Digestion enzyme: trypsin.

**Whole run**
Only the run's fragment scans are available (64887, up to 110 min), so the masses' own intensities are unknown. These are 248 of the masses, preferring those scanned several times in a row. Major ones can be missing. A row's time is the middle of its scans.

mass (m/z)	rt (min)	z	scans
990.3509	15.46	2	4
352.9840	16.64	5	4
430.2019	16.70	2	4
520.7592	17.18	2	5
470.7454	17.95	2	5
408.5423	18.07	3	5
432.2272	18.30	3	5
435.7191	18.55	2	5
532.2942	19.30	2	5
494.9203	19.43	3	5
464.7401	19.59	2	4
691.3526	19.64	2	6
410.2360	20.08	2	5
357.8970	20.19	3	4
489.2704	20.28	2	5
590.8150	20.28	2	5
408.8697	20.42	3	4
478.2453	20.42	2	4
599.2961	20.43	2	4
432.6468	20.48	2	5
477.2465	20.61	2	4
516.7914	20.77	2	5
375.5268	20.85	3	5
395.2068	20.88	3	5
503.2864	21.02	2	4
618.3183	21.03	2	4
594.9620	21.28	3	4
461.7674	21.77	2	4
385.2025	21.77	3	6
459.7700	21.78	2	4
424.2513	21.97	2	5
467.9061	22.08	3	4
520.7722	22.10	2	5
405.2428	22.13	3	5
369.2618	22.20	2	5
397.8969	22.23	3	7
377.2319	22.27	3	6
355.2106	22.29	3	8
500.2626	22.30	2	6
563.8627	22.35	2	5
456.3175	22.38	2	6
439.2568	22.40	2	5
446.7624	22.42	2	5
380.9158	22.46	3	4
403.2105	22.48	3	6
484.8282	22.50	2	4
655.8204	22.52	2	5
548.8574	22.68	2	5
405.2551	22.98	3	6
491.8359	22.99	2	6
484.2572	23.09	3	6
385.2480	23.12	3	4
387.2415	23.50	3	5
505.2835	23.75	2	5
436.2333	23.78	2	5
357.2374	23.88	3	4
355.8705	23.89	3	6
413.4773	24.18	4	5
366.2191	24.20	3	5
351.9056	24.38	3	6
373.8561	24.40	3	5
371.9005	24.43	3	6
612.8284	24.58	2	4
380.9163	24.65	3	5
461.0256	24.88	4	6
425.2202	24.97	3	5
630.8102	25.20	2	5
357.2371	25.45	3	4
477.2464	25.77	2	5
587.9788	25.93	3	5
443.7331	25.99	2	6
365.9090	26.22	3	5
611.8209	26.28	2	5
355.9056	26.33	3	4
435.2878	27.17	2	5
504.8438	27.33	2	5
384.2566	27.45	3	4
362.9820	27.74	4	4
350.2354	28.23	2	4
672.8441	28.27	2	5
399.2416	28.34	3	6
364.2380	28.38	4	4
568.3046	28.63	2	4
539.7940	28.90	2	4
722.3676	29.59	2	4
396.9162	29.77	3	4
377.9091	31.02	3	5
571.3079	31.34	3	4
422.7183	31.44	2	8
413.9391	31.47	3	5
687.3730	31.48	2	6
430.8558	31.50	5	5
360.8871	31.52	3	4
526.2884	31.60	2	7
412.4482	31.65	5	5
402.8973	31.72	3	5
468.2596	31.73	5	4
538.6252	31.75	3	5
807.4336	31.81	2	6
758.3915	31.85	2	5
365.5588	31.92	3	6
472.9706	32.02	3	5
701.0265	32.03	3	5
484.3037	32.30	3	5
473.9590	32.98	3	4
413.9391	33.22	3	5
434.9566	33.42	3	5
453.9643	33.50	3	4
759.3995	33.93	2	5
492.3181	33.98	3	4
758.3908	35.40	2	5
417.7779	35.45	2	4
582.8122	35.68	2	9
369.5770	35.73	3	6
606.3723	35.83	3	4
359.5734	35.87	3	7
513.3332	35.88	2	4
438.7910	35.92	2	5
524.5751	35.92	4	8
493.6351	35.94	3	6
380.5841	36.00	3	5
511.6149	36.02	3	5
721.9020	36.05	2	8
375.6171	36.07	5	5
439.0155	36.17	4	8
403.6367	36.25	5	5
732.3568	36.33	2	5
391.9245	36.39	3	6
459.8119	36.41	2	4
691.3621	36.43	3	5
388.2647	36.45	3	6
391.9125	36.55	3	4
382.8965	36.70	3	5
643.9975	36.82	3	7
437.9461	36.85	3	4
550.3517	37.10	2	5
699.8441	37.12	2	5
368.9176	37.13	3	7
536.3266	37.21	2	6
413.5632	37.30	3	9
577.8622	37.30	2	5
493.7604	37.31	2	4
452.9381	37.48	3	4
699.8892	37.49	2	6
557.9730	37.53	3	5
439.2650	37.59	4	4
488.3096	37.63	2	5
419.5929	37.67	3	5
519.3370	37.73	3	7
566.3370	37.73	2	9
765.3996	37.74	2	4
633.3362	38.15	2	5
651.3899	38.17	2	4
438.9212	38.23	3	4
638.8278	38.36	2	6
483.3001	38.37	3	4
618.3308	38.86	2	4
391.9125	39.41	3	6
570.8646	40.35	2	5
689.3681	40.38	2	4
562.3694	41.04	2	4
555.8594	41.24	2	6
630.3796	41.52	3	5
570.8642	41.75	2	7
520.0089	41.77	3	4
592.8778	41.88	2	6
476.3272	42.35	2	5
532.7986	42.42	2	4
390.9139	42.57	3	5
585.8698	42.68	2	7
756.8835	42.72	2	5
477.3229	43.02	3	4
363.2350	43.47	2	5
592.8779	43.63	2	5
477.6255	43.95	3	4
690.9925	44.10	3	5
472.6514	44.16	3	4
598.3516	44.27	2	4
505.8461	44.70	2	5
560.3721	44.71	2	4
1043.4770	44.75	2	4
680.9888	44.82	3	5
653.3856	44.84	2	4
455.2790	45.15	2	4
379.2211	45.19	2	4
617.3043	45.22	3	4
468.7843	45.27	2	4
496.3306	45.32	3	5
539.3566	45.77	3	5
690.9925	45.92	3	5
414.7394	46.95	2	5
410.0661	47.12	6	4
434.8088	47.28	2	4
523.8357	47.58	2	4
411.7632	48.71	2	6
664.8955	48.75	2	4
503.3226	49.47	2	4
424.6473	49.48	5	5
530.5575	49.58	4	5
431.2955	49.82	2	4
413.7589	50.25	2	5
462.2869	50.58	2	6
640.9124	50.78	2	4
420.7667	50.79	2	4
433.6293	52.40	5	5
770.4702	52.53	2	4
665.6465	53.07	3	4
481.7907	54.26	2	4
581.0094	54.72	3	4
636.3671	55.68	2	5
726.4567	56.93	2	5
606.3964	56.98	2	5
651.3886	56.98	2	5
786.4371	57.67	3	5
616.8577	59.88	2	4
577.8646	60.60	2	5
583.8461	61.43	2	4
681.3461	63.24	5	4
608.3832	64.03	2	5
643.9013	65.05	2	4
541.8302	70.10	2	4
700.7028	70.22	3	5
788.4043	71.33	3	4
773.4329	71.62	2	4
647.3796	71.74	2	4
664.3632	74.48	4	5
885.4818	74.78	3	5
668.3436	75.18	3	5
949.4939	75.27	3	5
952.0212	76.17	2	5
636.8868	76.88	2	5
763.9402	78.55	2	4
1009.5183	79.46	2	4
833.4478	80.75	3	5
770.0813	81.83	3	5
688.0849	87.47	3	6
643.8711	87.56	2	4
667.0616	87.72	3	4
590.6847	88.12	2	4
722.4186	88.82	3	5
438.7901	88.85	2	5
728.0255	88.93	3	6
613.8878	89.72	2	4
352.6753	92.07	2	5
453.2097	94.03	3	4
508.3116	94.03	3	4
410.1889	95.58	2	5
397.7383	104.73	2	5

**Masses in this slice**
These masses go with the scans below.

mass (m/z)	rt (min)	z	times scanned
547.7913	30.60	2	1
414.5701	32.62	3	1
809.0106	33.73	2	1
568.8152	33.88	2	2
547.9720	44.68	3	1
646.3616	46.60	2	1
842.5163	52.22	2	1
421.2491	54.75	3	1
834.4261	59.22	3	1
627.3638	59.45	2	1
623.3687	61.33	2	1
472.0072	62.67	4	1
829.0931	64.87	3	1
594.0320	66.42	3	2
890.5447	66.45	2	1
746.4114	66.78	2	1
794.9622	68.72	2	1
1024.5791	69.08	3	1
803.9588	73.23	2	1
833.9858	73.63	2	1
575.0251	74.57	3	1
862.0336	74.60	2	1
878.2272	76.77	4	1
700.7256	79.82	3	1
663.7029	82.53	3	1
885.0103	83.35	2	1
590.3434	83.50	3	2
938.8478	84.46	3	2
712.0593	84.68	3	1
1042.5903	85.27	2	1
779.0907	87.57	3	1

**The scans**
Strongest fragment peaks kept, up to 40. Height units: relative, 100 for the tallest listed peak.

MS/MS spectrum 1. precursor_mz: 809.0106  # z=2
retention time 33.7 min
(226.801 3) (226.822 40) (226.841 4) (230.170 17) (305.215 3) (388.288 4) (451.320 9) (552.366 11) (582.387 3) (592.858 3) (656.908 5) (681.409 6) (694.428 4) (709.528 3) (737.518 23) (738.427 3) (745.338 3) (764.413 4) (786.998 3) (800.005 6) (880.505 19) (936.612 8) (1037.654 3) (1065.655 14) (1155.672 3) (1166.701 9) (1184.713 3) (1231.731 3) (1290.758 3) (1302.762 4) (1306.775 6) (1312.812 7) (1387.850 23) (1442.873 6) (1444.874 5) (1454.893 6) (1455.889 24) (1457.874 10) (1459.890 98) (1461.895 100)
Ranking:
- [TMTpro]-K[TMTpro]AAASEK[TMTpro] [30%]
Assignments:
737.518: b1
880.505: y6
1166.701: b6
451.320: y1
800.005: precursor-H2O 2+
305.215: tag ion
738.427: y4
709.528: a1
1037.654: b5

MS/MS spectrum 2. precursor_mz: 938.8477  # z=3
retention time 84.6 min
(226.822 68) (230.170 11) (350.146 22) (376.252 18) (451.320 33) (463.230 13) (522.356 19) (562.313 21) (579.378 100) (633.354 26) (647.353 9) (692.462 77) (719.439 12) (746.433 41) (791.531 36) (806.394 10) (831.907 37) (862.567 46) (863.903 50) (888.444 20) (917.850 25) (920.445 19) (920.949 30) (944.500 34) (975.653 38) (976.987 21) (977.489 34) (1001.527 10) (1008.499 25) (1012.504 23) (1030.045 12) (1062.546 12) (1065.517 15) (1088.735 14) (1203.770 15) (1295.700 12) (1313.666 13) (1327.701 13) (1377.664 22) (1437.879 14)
Ranking:
- [TMTpro]-AGEALM[Oxidation]DGPTNPHDILAVLGAK[TMTpro] [99%]
Assignments:
579.378: y3
692.462: y4
863.903: b14 2+
862.567: y6
746.433: b5
975.653: y7
791.531: y5
977.489: b16 2+ 13C
944.500: b7-CH4SO
451.320: y1
920.949: b15 2+ 13C
633.354: b4
1008.499: b7
1012.504: b17 2+
350.146: int(PHD)
1377.664: b11
976.987: b16 2+
562.313: b3
522.356: y2
920.445: b15 2+
376.252: b1
1203.770: y9
1065.517: b8
1088.735: y8
1437.879: y11
463.230: int(PHDI)
1313.666: b11-CH4SO
719.439: y11 2+
806.394: b13 2+
1001.527: b8-CH4SO
647.353: int(PHDILA)

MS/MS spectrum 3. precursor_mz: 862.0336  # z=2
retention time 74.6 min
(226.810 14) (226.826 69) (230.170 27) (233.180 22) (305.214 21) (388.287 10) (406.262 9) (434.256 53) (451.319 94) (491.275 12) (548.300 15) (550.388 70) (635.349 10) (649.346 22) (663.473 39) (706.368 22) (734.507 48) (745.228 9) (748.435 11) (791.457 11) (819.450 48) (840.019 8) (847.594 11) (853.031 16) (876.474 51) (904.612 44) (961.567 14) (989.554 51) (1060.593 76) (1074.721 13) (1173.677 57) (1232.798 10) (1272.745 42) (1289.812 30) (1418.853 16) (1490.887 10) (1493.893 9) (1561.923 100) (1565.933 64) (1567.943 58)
Ranking:
- [TMTpro]-EGGTGLGLAIVK[TMTpro] [99%]
Assignments:
451.319: y1
1060.593: b9
550.388: y2
1173.677: b10
434.256: b1
989.554: b8
876.474: b7
734.507: y4
819.450: b6
904.612: y6
1272.745: b11
663.473: y3
1289.812: y11
706.368: b5
649.346: b4
305.214: tag ion
853.031: precursor-H2O 2+
548.300: b3
961.567: a8
1074.721: y8
491.275: b2
791.457: a6
847.594: y5
1232.798: y10
406.262: a1

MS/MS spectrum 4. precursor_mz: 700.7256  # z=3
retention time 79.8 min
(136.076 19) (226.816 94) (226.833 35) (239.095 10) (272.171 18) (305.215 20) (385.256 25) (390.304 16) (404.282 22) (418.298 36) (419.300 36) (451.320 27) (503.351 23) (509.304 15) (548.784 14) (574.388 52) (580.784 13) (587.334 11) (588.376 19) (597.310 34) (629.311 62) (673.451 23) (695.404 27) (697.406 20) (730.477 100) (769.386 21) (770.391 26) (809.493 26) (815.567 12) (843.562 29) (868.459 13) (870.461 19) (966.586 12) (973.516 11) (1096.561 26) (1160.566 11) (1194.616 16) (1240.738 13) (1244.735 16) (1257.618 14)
Ranking:
- [TMTpro]-VVAVGLPPESM[Oxidation]SLDIPR [99%]
Assignments:
730.477: b5
629.311: y11 2+
574.388: b3
597.310: y11-CH4SO 2+
843.562: b6
1096.561: y10-CH4SO
385.256: y3
673.451: b4
503.351: b2
404.282: b1
305.215: tag ion
272.171: y2
548.784: y10-CH4SO 2+
1257.618: y11
580.784: y10 2+
815.567: a6
1160.566: y10

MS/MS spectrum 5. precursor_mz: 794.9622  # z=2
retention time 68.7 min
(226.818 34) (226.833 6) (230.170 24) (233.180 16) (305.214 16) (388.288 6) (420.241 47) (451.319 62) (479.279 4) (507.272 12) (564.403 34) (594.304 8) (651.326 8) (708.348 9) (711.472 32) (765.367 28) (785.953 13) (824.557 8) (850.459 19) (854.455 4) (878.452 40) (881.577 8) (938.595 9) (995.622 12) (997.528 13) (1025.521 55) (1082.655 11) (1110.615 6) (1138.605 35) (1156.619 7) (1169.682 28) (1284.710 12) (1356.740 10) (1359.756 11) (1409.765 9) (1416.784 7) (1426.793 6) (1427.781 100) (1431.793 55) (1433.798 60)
Ranking:
- [TMTpro]-DSSGGGLFLK[TMTpro] [99%]
Assignments:
451.319: y1
1025.521: b8
420.241: b1
878.452: b7
1138.605: b9
564.403: y2
711.472: y3
765.367: b6
1169.682: y9
850.459: a7
305.214: tag ion
785.953: precursor-H2O 2+
997.528: a8
995.622: y7
507.272: b2
1082.655: y8
938.595: y6
708.348: b5
651.326: b4
824.557: y4
881.577: y5
594.304: b3
1110.615: a9
479.279: a2

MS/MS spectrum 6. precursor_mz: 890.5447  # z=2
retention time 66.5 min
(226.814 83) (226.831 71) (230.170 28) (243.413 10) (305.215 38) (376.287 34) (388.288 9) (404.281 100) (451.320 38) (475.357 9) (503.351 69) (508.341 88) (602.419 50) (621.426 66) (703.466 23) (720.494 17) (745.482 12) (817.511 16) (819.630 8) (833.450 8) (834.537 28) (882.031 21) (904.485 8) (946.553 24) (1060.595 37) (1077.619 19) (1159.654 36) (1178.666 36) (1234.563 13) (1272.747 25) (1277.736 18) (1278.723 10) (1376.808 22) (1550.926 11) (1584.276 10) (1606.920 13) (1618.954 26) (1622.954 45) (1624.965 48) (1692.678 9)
Ranking:
- [TMTpro]-VVVTNENVLGK[TMTpro] [99%]
Assignments:
404.281: b1
508.341: y2
503.351: b2
621.426: y3
602.419: b3
451.320: y1
305.215: tag ion
1060.595: b7
1159.654: b8
1178.666: y8
376.287: a1
834.537: y5
1272.747: b9
946.553: b6
703.466: b4
1376.808: y10
882.031: precursor-NH3 2+
1077.619: y7
1277.736: y9
720.494: y4
817.511: b5
475.357: a2

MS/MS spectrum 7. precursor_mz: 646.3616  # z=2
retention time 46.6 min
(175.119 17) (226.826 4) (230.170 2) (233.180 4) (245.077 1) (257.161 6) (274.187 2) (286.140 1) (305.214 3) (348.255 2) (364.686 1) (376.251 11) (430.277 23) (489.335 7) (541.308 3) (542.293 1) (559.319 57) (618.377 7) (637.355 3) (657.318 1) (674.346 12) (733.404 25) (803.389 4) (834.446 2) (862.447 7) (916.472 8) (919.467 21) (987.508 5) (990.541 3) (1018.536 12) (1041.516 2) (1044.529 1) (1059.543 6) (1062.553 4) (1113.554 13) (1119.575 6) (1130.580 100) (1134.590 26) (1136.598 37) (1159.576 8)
Ranking:
- [TMTpro]-AIEDEGVVR [99%]
Assignments:
559.319: y5
733.404: b4
430.277: y4
919.467: b6
175.119: y1
674.346: y6
1018.536: b7
376.251: b1
916.472: y8
862.447: b5
489.335: b2
618.377: b3
257.161: y2-NH3
803.389: y7
990.541: a7
305.214: tag ion
541.308: y5-H2O
637.355: precursor-H2O 2+
274.187: y2
348.255: a1
834.446: a5
657.318: y6-NH3
286.140: int(EGV)
542.293: y5-NH3
245.077: int(ED)

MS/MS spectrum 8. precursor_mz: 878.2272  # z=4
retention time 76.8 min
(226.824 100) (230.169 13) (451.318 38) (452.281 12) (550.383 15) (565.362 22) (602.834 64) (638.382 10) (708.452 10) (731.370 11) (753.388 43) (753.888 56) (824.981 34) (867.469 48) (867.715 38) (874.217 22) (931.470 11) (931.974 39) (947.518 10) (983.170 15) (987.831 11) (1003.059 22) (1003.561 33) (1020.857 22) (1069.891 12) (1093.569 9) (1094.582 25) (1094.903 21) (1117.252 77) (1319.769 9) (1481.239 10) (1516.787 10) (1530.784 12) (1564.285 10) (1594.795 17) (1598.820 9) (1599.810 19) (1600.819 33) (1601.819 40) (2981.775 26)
Ranking:
- [TMTpro]-FLPAAREDWDLQDSSRPTPLTTSAVK[TMTpro] [90%]
Assignments:
602.834: b8 2+
753.888: b10 2+ 13C
753.388: b10 2+
1601.819: b11-NH3
451.318: y1
824.981: y13 2+
1600.819: b11-H2O
1003.561: y16 2+ 13C
565.362: b2
1003.059: y16 2+
550.383: y2
452.281: b1
931.470: b13 2+
731.370: b16 3+
708.452: y4

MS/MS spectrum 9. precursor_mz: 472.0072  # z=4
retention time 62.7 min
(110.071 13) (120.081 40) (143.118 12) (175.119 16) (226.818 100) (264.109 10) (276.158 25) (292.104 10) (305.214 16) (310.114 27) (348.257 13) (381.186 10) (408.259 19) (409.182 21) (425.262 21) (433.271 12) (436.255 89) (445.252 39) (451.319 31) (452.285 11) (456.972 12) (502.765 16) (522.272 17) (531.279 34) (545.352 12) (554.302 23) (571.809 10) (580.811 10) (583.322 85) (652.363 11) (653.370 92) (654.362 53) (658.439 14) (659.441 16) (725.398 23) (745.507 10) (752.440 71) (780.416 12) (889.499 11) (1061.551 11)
Ranking:
- [TMTpro]-MFAAVGN[Deamidated]HVVELHR [99%]
Assignments:
653.370: y5
436.255: b1
583.322: b2
752.440: y6
654.362: b3
120.081: immonium F
445.252: y7 2+
531.279: y9 2+
310.114: int(GN[Deamidated]H)
554.302: y4
725.398: b4
409.182: int(VGN[Deamidated]H)
425.262: y3
408.259: a1
522.272: y9-H2O 2+
502.765: y8 2+
175.119: y1
305.214: tag ion
110.071: immonium H
889.499: y7
1061.551: y9
580.811: y10 2+
571.809: y10-H2O 2+

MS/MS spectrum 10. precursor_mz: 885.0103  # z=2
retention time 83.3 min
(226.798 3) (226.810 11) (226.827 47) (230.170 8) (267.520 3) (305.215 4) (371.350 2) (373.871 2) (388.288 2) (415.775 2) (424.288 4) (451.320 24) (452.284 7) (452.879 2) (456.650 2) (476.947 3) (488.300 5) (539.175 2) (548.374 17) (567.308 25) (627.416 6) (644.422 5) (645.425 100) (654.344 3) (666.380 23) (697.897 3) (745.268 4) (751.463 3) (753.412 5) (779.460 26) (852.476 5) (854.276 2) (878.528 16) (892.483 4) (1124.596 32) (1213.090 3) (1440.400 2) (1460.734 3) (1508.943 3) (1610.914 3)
Ranking:
- [TMTpro]-FDVIVMDPPK[TMTpro] [99%]
Assignments:
645.425: y3
1124.596: b7
779.460: b4
567.308: b2
451.320: y1
666.380: b3
548.374: y2
878.528: b5
452.284: b1
627.416: y3-H2O
305.215: tag ion
424.288: a1
751.463: a4

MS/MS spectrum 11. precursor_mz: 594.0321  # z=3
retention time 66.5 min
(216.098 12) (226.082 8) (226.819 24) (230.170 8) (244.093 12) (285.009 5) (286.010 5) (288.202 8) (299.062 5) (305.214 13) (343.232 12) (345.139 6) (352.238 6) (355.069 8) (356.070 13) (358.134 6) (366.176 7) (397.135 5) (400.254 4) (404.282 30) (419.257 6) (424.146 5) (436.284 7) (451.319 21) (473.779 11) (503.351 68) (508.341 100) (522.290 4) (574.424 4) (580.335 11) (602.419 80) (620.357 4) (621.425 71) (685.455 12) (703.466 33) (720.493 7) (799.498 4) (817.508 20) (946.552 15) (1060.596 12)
The same neutral mass as scan 6, in a different charge state and at about the same time. Recurring here: that scan's b4, b5, b6, b7, y1, y2, y3 and y4.
Ranking:
- [TMTpro]-VVVTNENVLGK[TMTpro] [99%]
Assignments:
508.341: y2
602.419: b3
621.425: y3
503.351: b2
703.466: b4
404.282: b1
451.319: y1
817.508: b5
946.552: b6
305.214: tag ion
244.093: int(NE)
685.455: b4-H2O
1060.596: b7
216.098: int(TN)
473.779: y6-NH3 2+
226.082: int(NE-H2O)
720.493: y4
345.139: int(TNE)
358.134: int(NEN)
352.238: y4-NH3 2+
574.424: a3
799.498: b5-H2O

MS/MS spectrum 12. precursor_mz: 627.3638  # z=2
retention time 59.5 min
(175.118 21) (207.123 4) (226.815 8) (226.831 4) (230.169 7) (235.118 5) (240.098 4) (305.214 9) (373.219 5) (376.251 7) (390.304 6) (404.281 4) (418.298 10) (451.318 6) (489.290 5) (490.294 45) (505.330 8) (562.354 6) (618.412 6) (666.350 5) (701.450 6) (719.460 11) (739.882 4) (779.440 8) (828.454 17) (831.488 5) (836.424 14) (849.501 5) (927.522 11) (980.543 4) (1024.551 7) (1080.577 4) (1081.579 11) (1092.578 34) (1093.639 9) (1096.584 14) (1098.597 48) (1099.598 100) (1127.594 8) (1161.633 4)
Ranking:
- [TMTpro]-IGSVSTMVR [75%]
Assignments:
175.118: y1
836.424: y8
418.298: b1
305.214: tag ion
390.304: a1
562.354: b3
849.501: b6
831.488: b6-H2O
980.543: b7

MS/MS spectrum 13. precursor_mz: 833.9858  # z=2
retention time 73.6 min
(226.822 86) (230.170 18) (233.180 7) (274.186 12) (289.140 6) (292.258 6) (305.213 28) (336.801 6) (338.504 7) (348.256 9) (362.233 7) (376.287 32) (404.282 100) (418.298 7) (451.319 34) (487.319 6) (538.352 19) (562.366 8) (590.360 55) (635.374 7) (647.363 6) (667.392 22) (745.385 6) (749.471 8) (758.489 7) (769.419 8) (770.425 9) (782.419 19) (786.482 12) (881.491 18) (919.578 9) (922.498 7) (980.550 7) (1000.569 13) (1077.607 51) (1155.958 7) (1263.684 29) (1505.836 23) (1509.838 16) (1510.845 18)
Ranking:
- [TMTpro]-VWPVVDESK[TMTpro] [99%]
Assignments:
404.282: b1
590.360: b2
1077.607: y7
451.319: y1
376.287: a1
1263.684: y8
305.213: tag ion
667.392: y3
538.352: y2
782.419: y4
881.491: y5
1000.569: b6
786.482: b4
562.366: a2
980.550: y6
758.489: a4

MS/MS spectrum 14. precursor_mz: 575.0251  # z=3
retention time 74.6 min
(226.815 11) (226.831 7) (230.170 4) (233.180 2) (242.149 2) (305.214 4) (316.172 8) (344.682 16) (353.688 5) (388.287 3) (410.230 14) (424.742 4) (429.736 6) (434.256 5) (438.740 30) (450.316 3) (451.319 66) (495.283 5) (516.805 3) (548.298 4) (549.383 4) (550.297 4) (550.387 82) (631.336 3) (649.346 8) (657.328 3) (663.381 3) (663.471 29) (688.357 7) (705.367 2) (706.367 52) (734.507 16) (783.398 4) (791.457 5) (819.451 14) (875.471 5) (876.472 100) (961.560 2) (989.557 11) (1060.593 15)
The same neutral mass as scan 3, in a different charge state and at about the same time. The peaks in common include scan 3's b6, b7, b8, b9, y1, y2, y3 and y4.
Ranking:
- [TMTpro]-EGGTGLGLAIVK[TMTpro] [99%]
Assignments:
876.472: b7
550.387: y2
451.319: y1
706.367: b5
663.471: y3
734.507: y4
1060.593: b9
819.451: b6
989.557: b8
649.346: b4
688.357: b5-H2O
434.256: b1
791.457: a6
305.214: tag ion
548.298: b3
631.336: b4-H2O
242.149: int(GLA)
961.560: a8

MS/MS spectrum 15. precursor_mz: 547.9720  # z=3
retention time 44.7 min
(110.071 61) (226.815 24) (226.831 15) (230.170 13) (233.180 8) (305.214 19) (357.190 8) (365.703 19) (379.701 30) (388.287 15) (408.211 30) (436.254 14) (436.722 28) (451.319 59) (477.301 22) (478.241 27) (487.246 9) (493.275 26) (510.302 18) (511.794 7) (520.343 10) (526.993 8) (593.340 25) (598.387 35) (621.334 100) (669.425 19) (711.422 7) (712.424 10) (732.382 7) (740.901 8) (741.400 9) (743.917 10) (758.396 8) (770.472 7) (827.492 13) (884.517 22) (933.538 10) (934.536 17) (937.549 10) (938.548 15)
Ranking:
- [TMTpro]-MGQHGGTAFK[TMTpro] [99%]
Assignments:
621.334: b3
110.071: immonium H
451.319: y1
598.387: y2
408.211: b5 2+
379.701: b4 2+
436.722: b6 2+
478.241: b7-H2O 2+
493.275: b2
593.340: a3
884.517: y6
669.425: y3
305.214: tag ion
436.254: b1
827.492: y5
487.246: b7 2+
758.396: b4
770.472: y4

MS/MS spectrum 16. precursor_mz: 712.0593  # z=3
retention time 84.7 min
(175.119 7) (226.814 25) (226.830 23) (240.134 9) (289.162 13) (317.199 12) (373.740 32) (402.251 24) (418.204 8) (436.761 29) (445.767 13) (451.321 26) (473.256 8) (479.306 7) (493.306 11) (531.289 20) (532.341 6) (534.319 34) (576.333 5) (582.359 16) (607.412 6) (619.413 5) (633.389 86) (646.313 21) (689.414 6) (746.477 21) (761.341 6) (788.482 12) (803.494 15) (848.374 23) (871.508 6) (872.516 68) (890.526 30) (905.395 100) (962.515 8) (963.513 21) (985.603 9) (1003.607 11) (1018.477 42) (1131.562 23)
Ranking:
- [TMTpro]-TQVIGSILLGSDDIENR [99%]
Assignments:
905.395: y8
633.389: b3
872.516: b6-H2O
1018.477: y9
534.319: b2
890.526: b6
848.374: y7
1131.562: y10
746.477: b4
646.313: y5
531.289: y4
803.494: b5
289.162: y2
1003.607: b7
985.603: b7-H2O
418.204: y3
175.119: y1
761.341: y6

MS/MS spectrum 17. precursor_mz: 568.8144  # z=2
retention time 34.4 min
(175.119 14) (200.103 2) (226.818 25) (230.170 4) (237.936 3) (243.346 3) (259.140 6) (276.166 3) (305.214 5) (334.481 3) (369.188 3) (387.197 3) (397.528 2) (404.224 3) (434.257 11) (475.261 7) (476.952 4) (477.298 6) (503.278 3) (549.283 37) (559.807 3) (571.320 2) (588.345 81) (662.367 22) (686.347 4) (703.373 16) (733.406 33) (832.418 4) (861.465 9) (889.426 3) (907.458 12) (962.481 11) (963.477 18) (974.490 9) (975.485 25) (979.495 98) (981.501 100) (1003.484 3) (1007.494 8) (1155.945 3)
Ranking:
- [TMTpro]-EDLAQTR [99%]
Assignments:
588.345: y5
549.283: b2
733.406: b4
662.367: b3
703.373: y6
175.119: y1
434.257: b1
861.465: b5
475.261: y4
259.140: y2-NH3
305.214: tag ion
686.347: y6-NH3
387.197: y3-NH3
404.224: y3
559.807: precursor-H2O 2+
276.166: y2
200.103: int(AQ)
571.320: y5-NH3

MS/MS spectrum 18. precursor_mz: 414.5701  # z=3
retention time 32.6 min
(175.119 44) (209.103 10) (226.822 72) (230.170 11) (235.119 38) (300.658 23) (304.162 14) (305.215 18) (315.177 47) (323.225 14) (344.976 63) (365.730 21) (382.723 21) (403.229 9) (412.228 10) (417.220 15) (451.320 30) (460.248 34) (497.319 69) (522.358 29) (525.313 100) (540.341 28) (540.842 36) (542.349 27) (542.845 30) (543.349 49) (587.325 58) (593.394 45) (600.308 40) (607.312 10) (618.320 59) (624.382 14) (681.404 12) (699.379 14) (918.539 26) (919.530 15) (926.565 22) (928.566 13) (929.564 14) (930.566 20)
Ranking:
- SRAPLVGTGVER [99%]
Assignments:
525.313: b5
497.319: a5
618.320: y6
315.177: b3
175.119: y1
600.308: y6-H2O
460.248: y4
300.658: y6-H2O 2+
382.723: b8-H2O 2+
304.162: y2
624.382: b6
699.379: y7-H2O
681.404: b7
412.228: b4
403.229: y3

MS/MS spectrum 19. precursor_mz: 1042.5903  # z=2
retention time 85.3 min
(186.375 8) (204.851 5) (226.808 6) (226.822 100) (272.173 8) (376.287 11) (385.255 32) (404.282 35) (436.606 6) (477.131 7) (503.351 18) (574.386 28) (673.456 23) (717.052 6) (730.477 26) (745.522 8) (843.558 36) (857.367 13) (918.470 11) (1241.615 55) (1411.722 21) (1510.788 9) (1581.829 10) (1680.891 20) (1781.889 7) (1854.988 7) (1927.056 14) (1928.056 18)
Relative to scan 4, the neutral mass is about 15.99 Da lighter. Recurring here: scan 4's b1, b2, b3, b4, b5, b6, y2 and y3. Shifted by that mass: scan 4's y11 to 1241.615.
Ranking:
- [TMTpro]-VVAVGLPPESMSLDIPR [99%]
Assignments:
1241.615: y11
843.558: b6
404.282: b1
385.255: y3
574.386: b3
730.477: b5
673.456: b4
1411.722: y13
1680.891: y16
503.351: b2
376.287: a1
918.470: y8
1581.829: y15
1510.788: y14
272.173: y2

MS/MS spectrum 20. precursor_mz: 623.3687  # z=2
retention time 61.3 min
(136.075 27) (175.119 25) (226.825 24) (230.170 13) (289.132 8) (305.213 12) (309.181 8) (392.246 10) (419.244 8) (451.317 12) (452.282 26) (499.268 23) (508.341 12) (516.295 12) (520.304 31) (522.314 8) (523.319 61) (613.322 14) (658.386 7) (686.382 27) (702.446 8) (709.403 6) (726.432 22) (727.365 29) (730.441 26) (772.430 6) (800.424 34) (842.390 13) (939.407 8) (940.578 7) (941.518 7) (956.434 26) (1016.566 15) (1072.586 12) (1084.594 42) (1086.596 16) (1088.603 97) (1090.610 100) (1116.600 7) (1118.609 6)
Ranking:
- [TMTpro]-SQPLPLMR [99%]
Assignments:
520.304: b2
730.441: b4
175.119: y1
499.268: y4-NH3
726.432: y6
305.213: tag ion
516.295: y4
392.246: b1
702.446: a4
289.132: y2-NH3
419.244: y3
940.578: b6
709.403: y6-NH3

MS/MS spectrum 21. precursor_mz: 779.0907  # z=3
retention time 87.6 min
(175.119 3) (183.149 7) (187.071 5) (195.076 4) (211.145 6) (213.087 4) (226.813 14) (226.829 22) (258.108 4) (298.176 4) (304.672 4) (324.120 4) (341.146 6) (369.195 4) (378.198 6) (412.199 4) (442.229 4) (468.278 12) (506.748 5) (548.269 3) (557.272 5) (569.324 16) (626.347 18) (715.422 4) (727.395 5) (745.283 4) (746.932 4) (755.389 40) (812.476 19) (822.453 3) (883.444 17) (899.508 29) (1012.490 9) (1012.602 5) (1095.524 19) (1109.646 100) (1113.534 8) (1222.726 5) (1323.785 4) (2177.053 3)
Ranking:
- [TMTpro]-YTGEQETLPLSPQWILR [99%]
Assignments:
1109.646: y9
755.389: b4
899.508: y7
1095.524: b7-H2O
812.476: y6
626.347: b3
883.444: b5
569.324: b2
468.278: b1
1012.490: b6
1113.534: b7
183.149: int(LP-CO)
211.145: int(LP)
727.395: a4
1012.602: y8
1222.726: y10
187.071: int(GE)
1323.785: y11
412.199: int(PQW)
258.108: int(EQ)
298.176: int(PLS)
715.422: y5
175.119: y1

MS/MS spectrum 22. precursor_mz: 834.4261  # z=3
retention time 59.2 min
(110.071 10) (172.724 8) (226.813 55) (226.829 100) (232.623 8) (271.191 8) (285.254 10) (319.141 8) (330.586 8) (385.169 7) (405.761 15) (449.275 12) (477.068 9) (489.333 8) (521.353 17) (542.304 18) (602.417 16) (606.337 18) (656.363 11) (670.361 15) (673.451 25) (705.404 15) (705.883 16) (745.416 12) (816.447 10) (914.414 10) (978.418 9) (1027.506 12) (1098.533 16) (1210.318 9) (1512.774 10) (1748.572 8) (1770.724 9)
Ranking:
- [TMTpro]-LAIAHSADQQALNGGQM[Oxidation]GWGR [99%]
Assignments:
673.451: b4
606.337: b9 2+
542.304: b8 2+
602.417: b3
705.883: b11 2+
1098.533: y11-CH4SO
405.761: b5 2+
670.361: b10 2+
449.275: b6 2+
1027.506: y10-CH4SO
110.071: immonium H
914.414: y9-CH4SO
978.418: y9
489.333: b2

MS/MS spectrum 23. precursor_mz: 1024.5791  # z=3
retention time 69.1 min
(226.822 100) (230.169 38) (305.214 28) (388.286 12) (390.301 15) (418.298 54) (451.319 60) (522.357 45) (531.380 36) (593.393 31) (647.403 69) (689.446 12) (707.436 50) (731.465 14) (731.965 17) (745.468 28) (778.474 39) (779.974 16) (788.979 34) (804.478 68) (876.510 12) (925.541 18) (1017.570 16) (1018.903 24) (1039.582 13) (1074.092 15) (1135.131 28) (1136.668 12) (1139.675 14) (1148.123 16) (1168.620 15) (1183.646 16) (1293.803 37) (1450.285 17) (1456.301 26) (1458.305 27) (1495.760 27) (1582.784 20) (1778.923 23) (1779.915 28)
Ranking:
- [TMTpro]-LISADGK[TMTpro]PVSPTEENFANAAK[TMTpro] [99%]
Assignments:
647.403: b7 2+
804.478: b5
451.319: y1
418.298: b1
707.436: y4
522.357: y2
778.474: y5
1293.803: b7
531.380: b2
788.979: b10 2+
593.393: y3
305.214: tag ion
1779.915: y14 13C
745.468: b9 2+
1495.760: y11
1018.903: precursor-NH3 3+
1778.923: y14
925.541: y6
779.974: b10-H2O 2+
390.301: a1
1074.092: b15 2+
1168.620: y8
1039.582: y7
689.446: b4

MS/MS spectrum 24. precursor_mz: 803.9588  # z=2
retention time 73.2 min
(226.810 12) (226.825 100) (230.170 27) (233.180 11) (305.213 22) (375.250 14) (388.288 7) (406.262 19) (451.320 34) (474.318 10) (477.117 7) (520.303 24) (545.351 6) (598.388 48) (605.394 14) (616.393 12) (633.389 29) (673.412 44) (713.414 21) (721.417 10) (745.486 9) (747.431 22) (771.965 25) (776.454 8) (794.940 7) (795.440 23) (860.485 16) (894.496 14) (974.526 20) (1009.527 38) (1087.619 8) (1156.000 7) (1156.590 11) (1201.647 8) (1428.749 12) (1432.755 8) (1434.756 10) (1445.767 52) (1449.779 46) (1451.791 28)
Ranking:
- [TMTpro]-TNINFDFK[TMTpro] [99%]
Assignments:
598.388: y2
1009.527: b6
451.320: y1
633.389: b3
520.303: b2
795.440: precursor-NH3 2+
305.213: tag ion
747.431: b4
713.414: y3
974.526: y5
406.262: b1
860.485: y4
605.394: a3
894.496: b5
1156.590: b7
1087.619: y6
1201.647: y7

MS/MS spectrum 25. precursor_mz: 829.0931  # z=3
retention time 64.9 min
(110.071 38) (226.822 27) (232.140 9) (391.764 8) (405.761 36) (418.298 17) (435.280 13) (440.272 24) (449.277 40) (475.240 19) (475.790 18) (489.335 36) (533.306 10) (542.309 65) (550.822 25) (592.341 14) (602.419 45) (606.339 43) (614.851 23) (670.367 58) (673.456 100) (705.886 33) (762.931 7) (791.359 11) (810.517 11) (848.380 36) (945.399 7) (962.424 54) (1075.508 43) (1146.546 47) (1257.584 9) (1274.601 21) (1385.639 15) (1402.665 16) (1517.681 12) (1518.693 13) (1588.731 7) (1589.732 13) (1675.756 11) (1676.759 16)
Against scan 22, this peptide measures about 16.00 Da lighter. The peaks in common include that scan's b3, b4, b5 2+, b6 2+, b8 2+, b9 2+, b10 2+ and b11 2+. Moved by the same mass: scan 22's y9 to 962.424.
Ranking:
- [TMTpro]-LAIAHSADQQALNGGQMGWGR [99%]
Assignments:
673.456: b4
542.309: b8 2+
670.367: b10 2+
962.424: y9
1146.546: y11
602.419: b3
606.339: b9 2+
1075.508: y10
449.277: b6 2+
110.071: immonium H
489.335: b2
848.380: y8
405.761: b5 2+
705.886: b11 2+
440.272: b6-H2O 2+
1274.601: y12
475.240: y4
475.790: b7-H2O 2+
418.298: b1
1402.665: y13
1676.759: y16 13C
1385.639: y13-NH3
1518.693: y14 13C
1517.681: y14
791.359: y7
810.517: b5
1675.756: y16
533.306: b8-H2O 2+
232.140: y2
1257.584: y12-NH3
945.399: y9-NH3
1588.731: y15

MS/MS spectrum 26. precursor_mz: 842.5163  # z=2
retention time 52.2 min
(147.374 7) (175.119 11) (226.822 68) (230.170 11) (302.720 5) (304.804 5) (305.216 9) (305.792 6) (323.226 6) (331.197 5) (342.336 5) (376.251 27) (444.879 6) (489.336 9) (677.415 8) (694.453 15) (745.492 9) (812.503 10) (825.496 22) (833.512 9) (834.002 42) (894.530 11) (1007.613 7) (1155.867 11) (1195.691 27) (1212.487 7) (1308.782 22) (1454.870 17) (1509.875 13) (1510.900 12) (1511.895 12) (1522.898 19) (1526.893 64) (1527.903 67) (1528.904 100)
Ranking:
- [TMTpro]-AISTIAESK[TMTpro]R [99%]
Assignments:
834.002: precursor-NH3 2+
376.251: b1
1195.691: y8
1308.782: y9
694.453: y3
894.530: y5
175.119: y1
305.216: tag ion
489.336: b2
833.512: precursor-H2O 2+
677.415: b4
1007.613: y6

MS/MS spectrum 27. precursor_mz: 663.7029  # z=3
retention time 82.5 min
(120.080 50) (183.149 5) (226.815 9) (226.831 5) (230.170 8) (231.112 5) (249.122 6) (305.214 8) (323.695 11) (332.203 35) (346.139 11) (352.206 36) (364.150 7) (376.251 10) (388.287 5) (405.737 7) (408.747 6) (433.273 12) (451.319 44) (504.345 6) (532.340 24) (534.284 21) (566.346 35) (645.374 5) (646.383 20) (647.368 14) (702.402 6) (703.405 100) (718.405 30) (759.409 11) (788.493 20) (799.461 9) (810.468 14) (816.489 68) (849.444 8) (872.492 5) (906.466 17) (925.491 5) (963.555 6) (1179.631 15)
Ranking:
- [TMTpro]-AGVNGLFTDFPDK[TMTpro] [99%]
Assignments:
703.405: b5
816.489: b6
120.080: immonium F
451.319: y1
332.203: y3 2+
566.346: y2
532.340: b3
646.383: b4
788.493: a6
1179.631: b9
810.468: y4
433.273: b2
346.139: int(FTD-H2O)
376.251: b1
799.461: b6-NH3
305.214: tag ion
405.737: y4 2+
364.150: int(FTD)
963.555: b7
504.345: a3
249.122: int(FT)
231.112: int(FT-H2O)
925.491: y5

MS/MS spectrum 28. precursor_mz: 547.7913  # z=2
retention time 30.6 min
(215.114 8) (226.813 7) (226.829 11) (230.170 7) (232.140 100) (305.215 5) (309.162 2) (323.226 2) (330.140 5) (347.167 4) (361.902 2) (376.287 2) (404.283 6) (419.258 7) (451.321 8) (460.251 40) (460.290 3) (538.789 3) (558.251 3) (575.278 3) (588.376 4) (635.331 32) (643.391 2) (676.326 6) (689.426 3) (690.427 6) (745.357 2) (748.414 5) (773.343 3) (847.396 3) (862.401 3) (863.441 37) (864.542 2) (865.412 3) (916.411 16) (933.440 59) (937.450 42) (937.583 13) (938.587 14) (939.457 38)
Ranking:
- [TMTpro]-NTDLDGR [99%]
Assignments:
232.140: y2
460.251: y4
863.441: b5
635.331: b3
215.114: y2-NH3
419.258: b1
676.326: y6
305.215: tag ion
748.414: b4
330.140: y3-NH3
347.167: y3
538.789: precursor-H2O 2+
558.251: y5-NH3
575.278: y5

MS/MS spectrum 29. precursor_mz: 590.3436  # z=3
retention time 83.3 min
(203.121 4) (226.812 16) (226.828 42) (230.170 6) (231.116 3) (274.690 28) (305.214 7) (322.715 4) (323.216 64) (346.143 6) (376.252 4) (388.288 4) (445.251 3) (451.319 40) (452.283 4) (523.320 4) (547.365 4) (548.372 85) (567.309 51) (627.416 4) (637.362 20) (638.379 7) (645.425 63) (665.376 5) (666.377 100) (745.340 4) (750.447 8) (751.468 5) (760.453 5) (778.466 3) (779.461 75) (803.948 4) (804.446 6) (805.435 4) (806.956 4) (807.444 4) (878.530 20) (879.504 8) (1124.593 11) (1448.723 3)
The same neutral mass as scan 10, in a different charge state and at about the same time. Shared peaks include scan 10's b2, b3, b4, b5, b7, y1, y2 and y3.
Ranking:
- [TMTpro]-FDVIVMDPPK[TMTpro] [99%]
Assignments:
666.377: b3
548.372: y2
779.461: b4
323.216: y3 2+
645.425: y3
567.309: b2
451.319: y1
274.690: y2 2+
878.530: b5
1124.593: b7
638.379: a3
305.214: tag ion
346.143: int(VMD)
751.468: a4
760.453: y4
452.283: b1
203.121: int(VM-CO)
627.416: y3-H2O
231.116: int(VM)

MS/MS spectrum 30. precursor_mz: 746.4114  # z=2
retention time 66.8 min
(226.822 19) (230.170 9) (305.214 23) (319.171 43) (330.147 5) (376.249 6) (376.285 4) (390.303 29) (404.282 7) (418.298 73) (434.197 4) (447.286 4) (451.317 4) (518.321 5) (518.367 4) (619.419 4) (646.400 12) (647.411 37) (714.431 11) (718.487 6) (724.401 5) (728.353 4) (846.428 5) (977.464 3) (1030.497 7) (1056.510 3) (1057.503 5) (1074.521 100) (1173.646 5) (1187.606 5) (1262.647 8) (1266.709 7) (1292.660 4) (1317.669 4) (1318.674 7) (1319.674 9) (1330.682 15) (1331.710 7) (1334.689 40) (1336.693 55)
Ranking:
- [TMTpro]-LPMTPITDSGR [99%]
Assignments:
1074.521: y10
418.298: b1
319.171: y3
390.303: a1
305.214: tag ion
330.147: int(PMT)
1173.646: b8
846.428: y8
1057.503: y10-NH3
728.353: y7-NH3
434.197: y4
977.464: y9
1056.510: y10-H2O

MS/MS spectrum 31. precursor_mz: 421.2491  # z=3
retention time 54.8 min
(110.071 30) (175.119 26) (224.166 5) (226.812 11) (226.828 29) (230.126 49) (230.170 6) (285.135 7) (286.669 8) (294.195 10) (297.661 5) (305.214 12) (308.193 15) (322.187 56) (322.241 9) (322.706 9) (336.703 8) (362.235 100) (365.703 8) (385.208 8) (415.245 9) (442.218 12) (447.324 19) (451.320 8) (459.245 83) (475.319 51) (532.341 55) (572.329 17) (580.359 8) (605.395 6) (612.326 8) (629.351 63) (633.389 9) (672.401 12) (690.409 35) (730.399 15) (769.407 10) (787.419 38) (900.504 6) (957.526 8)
Ranking:
- [TMTpro]-GIGTGLHFR [99%]
Assignments:
362.235: b1
459.245: y3
629.351: y5
322.187: y2
532.341: b3
475.319: b2
230.126: y3 2+
787.419: y7
690.409: b5
110.071: immonium H
175.119: y1
447.324: a2
572.329: y4
730.399: y6
442.218: y3-NH3
672.401: b5-H2O
305.214: tag ion
769.407: y7-H2O
633.389: b4
415.245: precursor-H2O 3+
385.208: y7-H2O 2+
612.326: y5-NH3
286.669: y4 2+
365.703: y6 2+
285.135: int(HF)
900.504: y8
605.395: a4

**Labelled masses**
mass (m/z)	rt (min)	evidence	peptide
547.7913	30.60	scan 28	[TMTpro]-NTDLDGR
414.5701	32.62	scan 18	SRAPLVGTGVER
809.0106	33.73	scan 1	[TMTpro]-K[TMTpro]AAASEK[TMTpro] (only a guess)
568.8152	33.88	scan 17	[TMTpro]-EDLAQTR
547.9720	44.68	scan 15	[TMTpro]-MGQHGGTAFK[TMTpro]
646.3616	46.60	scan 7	[TMTpro]-AIEDEGVVR
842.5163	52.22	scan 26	[TMTpro]-AISTIAESK[TMTpro]R
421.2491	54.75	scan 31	[TMTpro]-GIGTGLHFR
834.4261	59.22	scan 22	[TMTpro]-LAIAHSADQQALNGGQM[Oxidation]GWGR
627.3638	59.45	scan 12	[TMTpro]-IGSVSTMVR (uncertain)
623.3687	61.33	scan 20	[TMTpro]-SQPLPLMR
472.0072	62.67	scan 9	[TMTpro]-MFAAVGN[Deamidated]HVVELHR
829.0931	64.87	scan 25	[TMTpro]-LAIAHSADQQALNGGQMGWGR
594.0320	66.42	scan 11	[TMTpro]-VVVTNENVLGK[TMTpro]
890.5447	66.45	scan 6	[TMTpro]-VVVTNENVLGK[TMTpro]
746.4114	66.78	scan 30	[TMTpro]-LPMTPITDSGR
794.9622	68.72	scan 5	[TMTpro]-DSSGGGLFLK[TMTpro]
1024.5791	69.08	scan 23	[TMTpro]-LISADGK[TMTpro]PVSPTEENFANAAK[TMTpro]
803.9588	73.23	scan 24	[TMTpro]-TNINFDFK[TMTpro]
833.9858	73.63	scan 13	[TMTpro]-VWPVVDESK[TMTpro]
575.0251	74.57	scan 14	[TMTpro]-EGGTGLGLAIVK[TMTpro]
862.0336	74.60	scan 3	[TMTpro]-EGGTGLGLAIVK[TMTpro]
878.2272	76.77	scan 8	[TMTpro]-FLPAAREDWDLQDSSRPTPLTTSAVK[TMTpro]
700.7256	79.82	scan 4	[TMTpro]-VVAVGLPPESM[Oxidation]SLDIPR
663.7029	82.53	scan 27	[TMTpro]-AGVNGLFTDFPDK[TMTpro]
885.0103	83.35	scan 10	[TMTpro]-FDVIVMDPPK[TMTpro]
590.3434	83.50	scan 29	[TMTpro]-FDVIVMDPPK[TMTpro]
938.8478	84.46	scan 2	[TMTpro]-AGEALM[Oxidation]DGPTNPHDILAVLGAK[TMTpro]
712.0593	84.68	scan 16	[TMTpro]-TQVIGSILLGSDDIENR
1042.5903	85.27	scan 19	[TMTpro]-VVAVGLPPESMSLDIPR
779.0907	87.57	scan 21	[TMTpro]-YTGEQETLPLSPQWILR